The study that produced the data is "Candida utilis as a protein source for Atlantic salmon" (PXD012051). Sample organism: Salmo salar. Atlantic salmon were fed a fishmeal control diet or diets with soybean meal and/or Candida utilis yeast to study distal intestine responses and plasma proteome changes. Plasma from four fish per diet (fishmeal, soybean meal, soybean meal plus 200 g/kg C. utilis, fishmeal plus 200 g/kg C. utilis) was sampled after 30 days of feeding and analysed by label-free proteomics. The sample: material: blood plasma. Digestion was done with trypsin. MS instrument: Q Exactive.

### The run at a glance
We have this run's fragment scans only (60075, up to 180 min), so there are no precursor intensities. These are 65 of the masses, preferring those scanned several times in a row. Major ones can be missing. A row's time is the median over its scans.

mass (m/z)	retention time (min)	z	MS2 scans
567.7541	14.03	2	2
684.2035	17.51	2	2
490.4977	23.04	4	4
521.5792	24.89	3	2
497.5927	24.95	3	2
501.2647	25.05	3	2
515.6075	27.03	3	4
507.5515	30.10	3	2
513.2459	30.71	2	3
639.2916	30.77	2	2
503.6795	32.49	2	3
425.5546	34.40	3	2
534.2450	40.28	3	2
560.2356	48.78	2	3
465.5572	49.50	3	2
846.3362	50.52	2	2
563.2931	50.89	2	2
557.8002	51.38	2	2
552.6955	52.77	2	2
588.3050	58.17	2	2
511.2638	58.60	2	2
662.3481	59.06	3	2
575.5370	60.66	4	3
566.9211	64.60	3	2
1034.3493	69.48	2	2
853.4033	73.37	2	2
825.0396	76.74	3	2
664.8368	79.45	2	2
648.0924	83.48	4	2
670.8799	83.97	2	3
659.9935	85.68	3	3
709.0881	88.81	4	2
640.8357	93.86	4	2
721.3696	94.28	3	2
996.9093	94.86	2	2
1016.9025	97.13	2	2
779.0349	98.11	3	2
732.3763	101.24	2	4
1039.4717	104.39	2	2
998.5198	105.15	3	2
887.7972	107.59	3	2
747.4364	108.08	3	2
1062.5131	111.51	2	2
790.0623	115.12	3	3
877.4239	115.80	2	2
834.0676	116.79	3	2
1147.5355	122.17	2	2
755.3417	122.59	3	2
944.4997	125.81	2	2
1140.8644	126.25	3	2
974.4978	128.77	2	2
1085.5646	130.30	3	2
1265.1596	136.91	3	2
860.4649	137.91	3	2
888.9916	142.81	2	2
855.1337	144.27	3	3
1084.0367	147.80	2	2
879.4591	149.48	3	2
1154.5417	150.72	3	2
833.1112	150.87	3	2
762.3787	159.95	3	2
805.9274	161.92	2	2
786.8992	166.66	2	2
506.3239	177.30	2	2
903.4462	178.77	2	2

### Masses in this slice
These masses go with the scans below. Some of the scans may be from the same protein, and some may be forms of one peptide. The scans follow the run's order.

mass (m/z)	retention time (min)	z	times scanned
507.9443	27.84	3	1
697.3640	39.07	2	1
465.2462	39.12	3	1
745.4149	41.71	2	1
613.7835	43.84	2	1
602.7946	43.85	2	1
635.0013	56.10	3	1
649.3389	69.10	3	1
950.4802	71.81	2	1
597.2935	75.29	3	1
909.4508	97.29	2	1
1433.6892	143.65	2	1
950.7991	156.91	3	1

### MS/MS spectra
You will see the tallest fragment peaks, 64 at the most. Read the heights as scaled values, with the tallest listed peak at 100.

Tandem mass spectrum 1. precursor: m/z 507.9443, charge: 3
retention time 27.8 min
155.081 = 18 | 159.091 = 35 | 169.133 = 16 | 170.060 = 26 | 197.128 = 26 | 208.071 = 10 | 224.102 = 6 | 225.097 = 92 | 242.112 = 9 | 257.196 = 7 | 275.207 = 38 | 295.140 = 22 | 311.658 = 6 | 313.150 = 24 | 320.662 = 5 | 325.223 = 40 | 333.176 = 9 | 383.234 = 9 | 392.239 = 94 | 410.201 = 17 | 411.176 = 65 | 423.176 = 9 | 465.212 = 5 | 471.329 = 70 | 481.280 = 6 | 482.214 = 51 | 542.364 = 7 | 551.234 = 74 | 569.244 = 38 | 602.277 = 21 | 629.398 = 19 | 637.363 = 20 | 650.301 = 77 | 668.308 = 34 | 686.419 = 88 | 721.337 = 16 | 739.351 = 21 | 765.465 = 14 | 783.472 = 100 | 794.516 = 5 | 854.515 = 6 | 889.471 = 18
Peptide matches: {"SHWASVAPGSAPVKK": "near certain"}
From: Alpha-globin (Q91990)
Peaks accounted for: 155.081 [int. PG] | 159.091 [Imm-W] | 169.133 [int. PV-CO] | 197.128 [int. PV] | 224.102 [int. PGS-H2O] | 225.097 [b2] | 242.112 [int. PGS] | 257.196 [y2-H2O] | 275.207 [y2] | 313.150 [int. APGS] | 325.223 [int. PVK] | 383.234 [y8-H2O++] | 392.239 [y8++] | 410.201 [int. PGSAP] | 411.176 [b3] | 471.329 [y4] | 482.214 [b4] | 542.364 [y5] | 551.234 [b5-H2O] | 569.244 [b5] | 629.398 [y6] | 650.301 [b6-H2O] | 668.308 [b6] | 686.419 [y7] | 721.337 [b7-H2O] | 739.351 [b7] | 765.465 [y8-H2O] | 783.472 [y8] | 854.515 [y9]

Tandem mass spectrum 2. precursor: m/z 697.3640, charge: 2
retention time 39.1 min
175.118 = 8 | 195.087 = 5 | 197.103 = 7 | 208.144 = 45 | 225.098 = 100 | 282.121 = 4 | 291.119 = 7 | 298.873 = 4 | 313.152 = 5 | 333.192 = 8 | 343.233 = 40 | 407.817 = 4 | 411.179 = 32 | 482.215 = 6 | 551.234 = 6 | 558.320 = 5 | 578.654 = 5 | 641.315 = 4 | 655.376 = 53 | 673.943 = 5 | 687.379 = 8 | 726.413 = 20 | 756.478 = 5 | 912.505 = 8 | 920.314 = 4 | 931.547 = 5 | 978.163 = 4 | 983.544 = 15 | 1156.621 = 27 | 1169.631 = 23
Relative to scan 1, this peptide measures about 128.10 Da lighter. Recurring here: scan 1's b2, b3 and b4. Moved by the same mass: scan 1's y4 to 343.233 (y3 here), y7 to 558.320 (y6 here), y8 to 655.376 (y7 here), y9 to 726.413 (y8 here).
Peptide matches: {"SHWASVAPGSAPVK": "near certain"}
From: Alpha-globin (Q91990)
Peaks accounted for: 197.103 [a2] | 225.098 [b2] | 313.152 [int. APGS] | 343.233 [y3] | 411.179 [b3] | 482.215 [b4] | 551.234 [b5-H2O] | 558.320 [y6] | 655.376 [y7] | 726.413 [y8] | 912.505 [y10] | 983.544 [y11] | 1169.631 [y12]

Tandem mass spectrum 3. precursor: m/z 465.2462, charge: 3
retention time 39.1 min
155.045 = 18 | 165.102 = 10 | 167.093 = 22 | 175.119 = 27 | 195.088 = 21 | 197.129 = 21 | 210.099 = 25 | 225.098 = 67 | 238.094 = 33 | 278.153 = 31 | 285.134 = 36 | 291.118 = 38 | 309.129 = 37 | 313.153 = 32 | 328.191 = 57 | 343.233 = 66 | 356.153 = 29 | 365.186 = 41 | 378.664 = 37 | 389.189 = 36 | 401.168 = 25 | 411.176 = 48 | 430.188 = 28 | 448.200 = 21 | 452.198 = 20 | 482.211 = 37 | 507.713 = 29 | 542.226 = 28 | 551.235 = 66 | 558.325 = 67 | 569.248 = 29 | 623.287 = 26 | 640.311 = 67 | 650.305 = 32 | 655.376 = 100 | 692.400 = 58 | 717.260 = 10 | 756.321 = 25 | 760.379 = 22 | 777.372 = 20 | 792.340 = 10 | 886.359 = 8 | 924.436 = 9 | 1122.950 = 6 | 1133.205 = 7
Same neutral mass as scan 2, at another charge and at about the same time. Shared peaks include scan 2's b2, b3, b4, y3, y6 and y7.
Peptide matches: {"SHWASVAPGSAPVK": "near certain"}
From: Alpha-globin (Q91990)
Peaks accounted for: 225.098 [b2] | 328.191 [y7++] | 343.233 [y3] | 411.176 [b3] | 482.211 [b4] | 551.235 [b5-H2O] | 558.325 [y6] | 569.248 [b5] | 650.305 [b6-H2O] | 655.376 [y7]

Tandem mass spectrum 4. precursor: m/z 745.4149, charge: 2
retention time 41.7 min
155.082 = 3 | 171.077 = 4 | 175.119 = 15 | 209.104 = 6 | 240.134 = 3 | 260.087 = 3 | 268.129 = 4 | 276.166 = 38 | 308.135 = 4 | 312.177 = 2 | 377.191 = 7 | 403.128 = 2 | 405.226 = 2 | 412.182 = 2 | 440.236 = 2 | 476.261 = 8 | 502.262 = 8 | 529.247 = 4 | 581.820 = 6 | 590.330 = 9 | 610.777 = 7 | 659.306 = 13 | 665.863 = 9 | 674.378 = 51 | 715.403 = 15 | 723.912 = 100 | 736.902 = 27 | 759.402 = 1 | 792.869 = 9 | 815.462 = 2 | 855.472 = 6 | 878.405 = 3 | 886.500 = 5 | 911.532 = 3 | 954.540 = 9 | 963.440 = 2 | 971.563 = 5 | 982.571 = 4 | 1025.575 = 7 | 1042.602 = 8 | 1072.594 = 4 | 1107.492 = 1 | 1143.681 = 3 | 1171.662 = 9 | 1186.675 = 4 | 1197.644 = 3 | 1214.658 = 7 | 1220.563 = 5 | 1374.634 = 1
Peptide matches: not identified

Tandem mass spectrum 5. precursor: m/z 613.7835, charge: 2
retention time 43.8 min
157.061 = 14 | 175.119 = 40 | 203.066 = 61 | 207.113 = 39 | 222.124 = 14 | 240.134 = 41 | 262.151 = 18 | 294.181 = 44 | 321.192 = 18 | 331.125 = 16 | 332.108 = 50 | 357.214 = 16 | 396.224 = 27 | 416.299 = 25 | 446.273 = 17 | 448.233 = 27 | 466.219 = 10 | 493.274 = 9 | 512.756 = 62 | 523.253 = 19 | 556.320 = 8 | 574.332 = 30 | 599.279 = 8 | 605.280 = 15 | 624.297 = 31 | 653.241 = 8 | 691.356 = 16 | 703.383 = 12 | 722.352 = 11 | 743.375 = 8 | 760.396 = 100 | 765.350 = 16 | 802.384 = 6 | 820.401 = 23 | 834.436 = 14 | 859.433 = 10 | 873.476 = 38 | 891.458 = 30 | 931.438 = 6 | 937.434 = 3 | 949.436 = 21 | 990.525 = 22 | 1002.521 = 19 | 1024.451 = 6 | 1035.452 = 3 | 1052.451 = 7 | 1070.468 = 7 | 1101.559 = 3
Peptide matches: {"SDEIGEQALSR with a sodium ion in place of a proton (+21.982 Da) (unlocalised)": "very likely"}
From: Alpha-globin (Q91990)
Peaks accounted for: 175.119 [y1] | 203.066 [b2] | 262.151 [y2] | 446.273 [y4] | 512.756 [y9++] | 556.320 [y5-H2O] | 574.332 [y5] | 653.241 [b6] | 743.375 [y7-NH3] | 760.396 [y7] | 873.476 [y8] | 1024.451 [a10] | 1052.451 [b10]

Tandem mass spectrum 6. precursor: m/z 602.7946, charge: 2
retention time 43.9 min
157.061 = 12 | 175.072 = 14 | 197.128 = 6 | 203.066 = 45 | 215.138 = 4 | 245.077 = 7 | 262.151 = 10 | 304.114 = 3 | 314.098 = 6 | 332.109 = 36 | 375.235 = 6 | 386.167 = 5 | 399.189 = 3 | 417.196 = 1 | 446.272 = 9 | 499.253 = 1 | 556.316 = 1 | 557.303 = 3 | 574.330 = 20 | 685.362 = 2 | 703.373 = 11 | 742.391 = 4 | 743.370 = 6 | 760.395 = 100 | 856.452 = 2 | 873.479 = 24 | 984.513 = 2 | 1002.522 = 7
Against scan 5, the neutral mass is about 21.98 Da lighter. Shared peaks include that scan's b2, y2, y4, y5, y7 and y8.
Peptide matches: {"SDEIGEQALSR": "near certain"}
From: Alpha-globin (Q91990)
Peaks accounted for: 175.072 [a2] | 203.066 [b2] | 245.077 [int. DE] | 262.151 [y2] | 304.114 [a3] | 314.098 [b3-H2O] | 332.109 [b3] | 375.235 [y3] | 386.167 [int. GEQA] | 446.272 [y4] | 556.316 [y5-H2O] | 557.303 [y5-NH3] | 574.330 [y5] | 685.362 [y6-H2O] | 703.373 [y6] | 742.391 [y7-H2O] | 743.370 [y7-NH3] | 760.395 [y7] | 856.452 [y8-NH3] | 873.479 [y8] | 984.513 [y9-H2O] | 1002.522 [y9]

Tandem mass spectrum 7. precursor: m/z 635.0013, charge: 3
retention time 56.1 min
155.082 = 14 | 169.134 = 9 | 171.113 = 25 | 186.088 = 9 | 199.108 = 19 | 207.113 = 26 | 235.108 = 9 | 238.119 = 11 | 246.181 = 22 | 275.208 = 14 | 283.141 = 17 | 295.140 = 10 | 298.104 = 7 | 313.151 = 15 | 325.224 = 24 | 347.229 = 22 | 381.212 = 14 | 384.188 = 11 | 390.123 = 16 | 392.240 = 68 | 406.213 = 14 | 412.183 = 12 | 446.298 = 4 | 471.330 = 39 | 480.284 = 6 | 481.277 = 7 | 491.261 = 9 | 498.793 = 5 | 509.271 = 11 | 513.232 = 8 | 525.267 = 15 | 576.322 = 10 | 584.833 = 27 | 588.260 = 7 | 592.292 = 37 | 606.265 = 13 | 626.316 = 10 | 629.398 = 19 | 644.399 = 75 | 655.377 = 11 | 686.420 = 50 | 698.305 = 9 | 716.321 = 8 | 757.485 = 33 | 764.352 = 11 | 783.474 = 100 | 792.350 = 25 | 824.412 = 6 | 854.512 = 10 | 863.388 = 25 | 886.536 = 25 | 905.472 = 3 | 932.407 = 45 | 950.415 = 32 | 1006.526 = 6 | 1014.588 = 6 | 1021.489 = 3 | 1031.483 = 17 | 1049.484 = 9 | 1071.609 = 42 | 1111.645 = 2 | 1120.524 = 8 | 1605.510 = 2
Relative to scan 1, this peptide measures about 381.17 Da heavier. Shared peaks include scan 1's y2, y4, y6, y7, y8, y8++ and y9. Shifted by that mass: that scan's b2 to 606.265 (b5 here), b3 to 792.350 (b6 here), b4 to 863.388 (b7 here), b5 to 950.415 (b8 here), b6 to 1049.484 (b9 here).
Peptide matches: {"AYFSHWASVAPGSAPVKK": "near certain"}
From: Alpha-globin (Q91990)
Peaks accounted for: 155.082 [int. PG] | 171.113 [int. VA] | 207.113 [a2] | 235.108 [b2] | 275.208 [y2] | 313.151 [int. APGS] | 325.224 [int. PVK] | 392.240 [y8++] | 471.330 [y4] | 509.271 [int. PGSAPV] | 588.260 [b5-H2O] | 606.265 [b5] | 629.398 [y6] | 686.420 [y7] | 764.352 [a6] | 783.474 [y8] | 792.350 [b6] | 854.512 [y9] | 863.388 [b7] | 932.407 [b8-H2O] | 950.415 [b8] | 1021.489 [a9] | 1031.483 [b9-H2O] | 1049.484 [b9] | 1111.645 [y12] | 1120.524 [b10]
Apparently also in the isolation window: TPGQELPTVTVK [z=2] - 199.108 [b2] | 246.181 [y2] | 347.229 [y3] | 384.188 [b4] | 446.298 [y4] | 513.232 [b5] | 626.316 [b6] | 644.399 [y6] | 757.485 [y7] | 824.412 [b8] | 1014.588 [y9] | 1071.609 [y10]

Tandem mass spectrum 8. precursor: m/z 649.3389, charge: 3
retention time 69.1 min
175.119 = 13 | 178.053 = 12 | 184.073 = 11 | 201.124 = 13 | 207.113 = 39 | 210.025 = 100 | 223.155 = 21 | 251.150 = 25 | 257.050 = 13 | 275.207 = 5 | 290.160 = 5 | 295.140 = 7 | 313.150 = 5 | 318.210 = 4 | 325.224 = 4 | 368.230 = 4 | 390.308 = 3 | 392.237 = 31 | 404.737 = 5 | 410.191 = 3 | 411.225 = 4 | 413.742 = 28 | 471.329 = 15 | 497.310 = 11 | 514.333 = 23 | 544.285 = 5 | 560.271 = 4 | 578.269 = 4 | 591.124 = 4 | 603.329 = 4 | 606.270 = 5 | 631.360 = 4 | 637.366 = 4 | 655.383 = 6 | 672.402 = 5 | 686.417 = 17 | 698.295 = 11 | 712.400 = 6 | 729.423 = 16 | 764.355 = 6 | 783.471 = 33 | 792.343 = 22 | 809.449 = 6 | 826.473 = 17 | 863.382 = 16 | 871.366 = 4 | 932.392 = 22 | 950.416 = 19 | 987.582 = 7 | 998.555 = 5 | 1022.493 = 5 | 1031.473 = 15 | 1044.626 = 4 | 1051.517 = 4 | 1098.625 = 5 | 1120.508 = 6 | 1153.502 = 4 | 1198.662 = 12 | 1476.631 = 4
Compared with scan 7, this peptide measures about 43.01 Da heavier. Shared peaks include that scan's b5, b6, b7, b8 and b10. Shifted by that mass, divided by the ion's charge: scan 7's y4 to 514.333, y6 to 672.402, y7 to 729.423, y8 to 826.473, y8++ to 413.742.
Peptide matches: {"AYFSHWASVAPGSAPVK(+43.01)K": "likely", "AYFSHWASVAPGSAPVKK(+43.01)": "long shot"}
From: Alpha-globin (Q91990)
Peaks accounted for (first sequence): 207.113 [a2] | 313.150 [int. APGS] | 318.210 [y2] | 368.230 [int. PVK(+43.01)] | 404.737 [y8-H2O++] | 413.742 [y8++] | 497.310 [y4-NH3] | 514.333 [y4] | 578.269 [a5] | 606.270 [b5] | 655.383 [y6-NH3] | 672.402 [y6] | 712.400 [y7-NH3] | 729.423 [y7] | 792.343 [b6] | 809.449 [y8-NH3] | 826.473 [y8] | 863.382 [b7] | 932.392 [b8-H2O] | 950.416 [b8] | 1031.473 [b9-H2O] | 1120.508 [b10]

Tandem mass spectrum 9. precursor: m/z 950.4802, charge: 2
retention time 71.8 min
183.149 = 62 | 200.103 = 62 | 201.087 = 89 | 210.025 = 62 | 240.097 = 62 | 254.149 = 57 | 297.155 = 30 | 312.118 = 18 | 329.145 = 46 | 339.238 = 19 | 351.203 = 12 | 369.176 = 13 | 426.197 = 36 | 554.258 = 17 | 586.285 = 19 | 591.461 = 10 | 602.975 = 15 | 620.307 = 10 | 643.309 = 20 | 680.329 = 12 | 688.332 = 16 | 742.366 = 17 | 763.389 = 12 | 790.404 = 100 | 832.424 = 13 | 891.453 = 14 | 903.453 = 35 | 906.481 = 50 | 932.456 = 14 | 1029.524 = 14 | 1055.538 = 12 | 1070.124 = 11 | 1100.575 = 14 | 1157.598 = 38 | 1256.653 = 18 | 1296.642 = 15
Peptide matches: unidentified

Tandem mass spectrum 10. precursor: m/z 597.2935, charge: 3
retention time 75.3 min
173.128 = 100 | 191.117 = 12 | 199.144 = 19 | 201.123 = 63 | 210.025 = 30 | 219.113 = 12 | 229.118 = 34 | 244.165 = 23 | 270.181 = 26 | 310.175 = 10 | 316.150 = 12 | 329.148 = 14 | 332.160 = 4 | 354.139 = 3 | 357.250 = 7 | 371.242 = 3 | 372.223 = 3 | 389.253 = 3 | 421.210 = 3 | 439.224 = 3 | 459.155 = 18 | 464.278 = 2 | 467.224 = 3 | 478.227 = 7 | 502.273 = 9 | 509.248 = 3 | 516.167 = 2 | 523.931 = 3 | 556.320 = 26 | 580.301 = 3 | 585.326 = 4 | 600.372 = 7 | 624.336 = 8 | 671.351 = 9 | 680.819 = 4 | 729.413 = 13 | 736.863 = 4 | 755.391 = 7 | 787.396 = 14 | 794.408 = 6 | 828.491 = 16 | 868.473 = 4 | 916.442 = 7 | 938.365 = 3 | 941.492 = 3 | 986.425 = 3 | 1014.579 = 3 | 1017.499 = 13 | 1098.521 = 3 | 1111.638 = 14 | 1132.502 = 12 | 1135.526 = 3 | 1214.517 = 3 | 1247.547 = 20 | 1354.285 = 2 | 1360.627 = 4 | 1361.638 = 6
Peptide matches: {"YGPMDDPSVVEKDLPK": "near certain"}
From: phospholipid-hydroperoxide glutathione peroxidase (gpx4a, A0A1S3MM00)
Peaks accounted for: 244.165 [y2] | 357.250 [y3] | 464.278 [y8++] | 523.931 [y14+++] | 556.320 [y10++] | 600.372 [y5] | 671.351 [y12++] | 729.413 [y6] | 736.863 [y13++] | 828.491 [y7] | 1014.579 [y9] | 1111.638 [y10]

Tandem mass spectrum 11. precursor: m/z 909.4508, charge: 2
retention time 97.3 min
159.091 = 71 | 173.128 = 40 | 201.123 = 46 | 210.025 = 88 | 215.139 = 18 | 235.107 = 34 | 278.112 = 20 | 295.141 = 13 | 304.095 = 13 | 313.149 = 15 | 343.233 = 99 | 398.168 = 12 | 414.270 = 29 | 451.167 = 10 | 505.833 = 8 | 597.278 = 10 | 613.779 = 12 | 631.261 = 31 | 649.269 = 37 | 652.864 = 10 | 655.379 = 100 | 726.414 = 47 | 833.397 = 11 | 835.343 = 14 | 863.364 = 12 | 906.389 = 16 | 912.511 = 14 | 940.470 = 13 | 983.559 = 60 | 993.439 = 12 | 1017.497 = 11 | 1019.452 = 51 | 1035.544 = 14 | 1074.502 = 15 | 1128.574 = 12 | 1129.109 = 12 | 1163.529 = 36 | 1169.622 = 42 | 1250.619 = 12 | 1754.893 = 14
Relative to scan 3, the neutral mass is about 424.17 Da heavier. Recurring here: scan 3's y3 and y7. Moved by the same mass: scan 3's b2 to 649.269 (b5 here), b3 to 835.343 (b6 here), b4 to 906.389 (b7 here), b5 to 993.439 (b8 here).
Peptide matches: {"(+43.01)-AYFSHWASVAPGSAPVK": "likely"}
From: Alpha-globin (Q91990), if the peptide is right
Peaks accounted for: 159.091 [Imm-W] | 235.107 [int. FS] | 278.112 [b2] | 313.149 [int. APGS] | 343.233 [y3] | 398.168 [int. YFS] | 414.270 [y4] | 631.261 [b5-H2O] | 649.269 [b5] | 655.379 [y7] | 726.414 [y8] | 835.343 [b6] | 906.389 [b7] | 912.511 [y10] | 983.559 [y11] | 993.439 [b8] | 1163.529 [b10] | 1169.622 [y12]

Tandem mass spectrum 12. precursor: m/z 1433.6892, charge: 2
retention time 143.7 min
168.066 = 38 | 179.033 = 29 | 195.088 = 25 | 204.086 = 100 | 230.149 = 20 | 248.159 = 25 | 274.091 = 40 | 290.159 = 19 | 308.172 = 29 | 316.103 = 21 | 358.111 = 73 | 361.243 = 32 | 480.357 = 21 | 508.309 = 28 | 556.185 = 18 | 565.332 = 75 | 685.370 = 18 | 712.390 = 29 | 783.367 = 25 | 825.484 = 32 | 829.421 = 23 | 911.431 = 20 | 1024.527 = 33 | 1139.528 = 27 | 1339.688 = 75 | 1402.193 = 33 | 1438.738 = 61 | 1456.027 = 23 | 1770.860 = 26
Peptide matches: {"HGITIM(+15.99)NQIDEC(+57.02)VGNLDDLFGFLTK": "near certain"}
From: Alpha-globin (Q91990)
Peaks accounted for: 195.088 [b2] | 230.149 [y2-H2O] | 248.159 [y2] | 290.159 [b3-H2O] | 308.172 [b3] | 361.243 [y3] | 508.309 [y4] | 565.332 [y5] | 712.390 [y6] | 783.367 [b7] | 825.484 [y7] | 911.431 [b8] | 1024.527 [b9] | 1339.688 [y12] | 1438.738 [y13]

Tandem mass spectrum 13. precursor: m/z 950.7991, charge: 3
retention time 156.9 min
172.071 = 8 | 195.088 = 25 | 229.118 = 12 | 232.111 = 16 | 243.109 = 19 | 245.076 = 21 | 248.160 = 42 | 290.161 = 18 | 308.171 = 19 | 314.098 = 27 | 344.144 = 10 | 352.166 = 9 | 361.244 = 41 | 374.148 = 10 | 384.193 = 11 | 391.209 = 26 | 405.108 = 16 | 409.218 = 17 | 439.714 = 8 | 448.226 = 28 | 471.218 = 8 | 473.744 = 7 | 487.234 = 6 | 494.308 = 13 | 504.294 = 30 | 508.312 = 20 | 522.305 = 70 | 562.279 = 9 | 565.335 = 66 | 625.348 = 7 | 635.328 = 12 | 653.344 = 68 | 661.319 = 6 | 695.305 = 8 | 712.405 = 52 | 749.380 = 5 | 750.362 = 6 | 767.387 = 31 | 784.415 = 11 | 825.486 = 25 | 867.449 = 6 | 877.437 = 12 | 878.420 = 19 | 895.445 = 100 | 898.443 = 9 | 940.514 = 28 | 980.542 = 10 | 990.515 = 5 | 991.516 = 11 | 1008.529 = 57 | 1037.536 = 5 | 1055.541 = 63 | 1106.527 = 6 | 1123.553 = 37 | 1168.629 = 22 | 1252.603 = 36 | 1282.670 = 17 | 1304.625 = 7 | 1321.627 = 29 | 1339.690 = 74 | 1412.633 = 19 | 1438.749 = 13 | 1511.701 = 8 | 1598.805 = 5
Against scan 12, the neutral mass is about 15.99 Da lighter. Shared peaks include scan 12's y2, y3, y4, y5, y6, y7, y12 and y13. Moved by the same mass: scan 12's b7 to 767.387, b8 to 895.445, b9 to 1008.529.
Peptide matches: {"HGITIMNQIDEC(+57.02)VGNLDDLFGFLTK": "near certain"}
From: Alpha-globin (Q91990)
Peaks accounted for: 172.071 [int. GN] | 195.088 [b2] | 229.118 [int. ID] | 243.109 [int. NQ] | 245.076 [int. DE] | 248.160 [y2] | 290.161 [b3-H2O] | 308.171 [b3] | 344.144 [int. LDD] | 352.166 [int. FGF] | 361.244 [y3] | 374.148 [int. MNQ] | 384.193 [b7++] | 391.209 [b4-H2O] | 405.108 [int. DEC(+57.02)] | 409.218 [b4] | 439.714 [b8-NH3++] | 448.226 [b8++] | 471.218 [int. NQID] | 487.234 [int. IMNQ] | 494.308 [a5] | 504.294 [b5-H2O] | 508.312 [y4] | 522.305 [b5] | 562.279 [b10++] | 565.335 [y5] | 625.348 [a6] | 635.328 [b6-H2O] | 653.344 [b6] | 712.405 [y6] | 749.380 [b7-H2O] | 750.362 [b7-NH3] | 767.387 [b7] | 825.486 [y7] | 867.449 [a8] | 877.437 [b8-H2O] | 878.420 [b8-NH3] | 895.445 [b8] | 940.514 [y8] | 980.542 [a9] | 990.515 [b9-H2O] | 1008.529 [b9] | 1037.536 [y9-H2O] | 1055.541 [y9] | 1106.527 [b10-NH3] | 1123.553 [b10] | 1168.629 [y10] | 1252.603 [b11] | 1282.670 [y11] | 1339.690 [y12] | 1412.633 [b12] | 1438.749 [y13] | 1511.701 [b13]

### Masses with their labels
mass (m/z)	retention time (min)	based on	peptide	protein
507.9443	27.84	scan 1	SHWASVAPGSAPVKK	Alpha-globin (Q91990)
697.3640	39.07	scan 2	SHWASVAPGSAPVK	Alpha-globin (Q91990)
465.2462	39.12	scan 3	SHWASVAPGSAPVK	Alpha-globin (Q91990)
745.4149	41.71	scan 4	unknown	-
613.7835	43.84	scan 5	SDEIGEQALSR plus a sodium ion in place of a proton (+21.982 Da), site not determined	Alpha-globin (Q91990)
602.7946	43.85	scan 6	SDEIGEQALSR	Alpha-globin (Q91990)
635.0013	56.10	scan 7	AYFSHWASVAPGSAPVKK	Alpha-globin (Q91990)
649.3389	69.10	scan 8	AYFSHWASVAPGSAPVK(+43.01)K (site uncertain)	Alpha-globin (Q91990)
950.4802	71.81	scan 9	unknown	-
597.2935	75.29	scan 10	YGPMDDPSVVEKDLPK	gpx4a
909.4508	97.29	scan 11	(+43.01)-AYFSHWASVAPGSAPVK (uncertain)	Alpha-globin (Q91990), if the peptide is right
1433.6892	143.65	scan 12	HGITIM(+15.99)NQIDEC(+57.02)VGNLDDLFGFLTK	Alpha-globin (Q91990)
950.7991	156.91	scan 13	HGITIMNQIDEC(+57.02)VGNLDDLFGFLTK	Alpha-globin (Q91990)

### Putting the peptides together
- Scans 1, 2, 3, 5, 6, 7, 8, 12 and 13: 5 peptides of Alpha-globin (Q91990). These scans cover residues 22-32 and 42-84 of its 119 residues. Scan 11 may belong here too.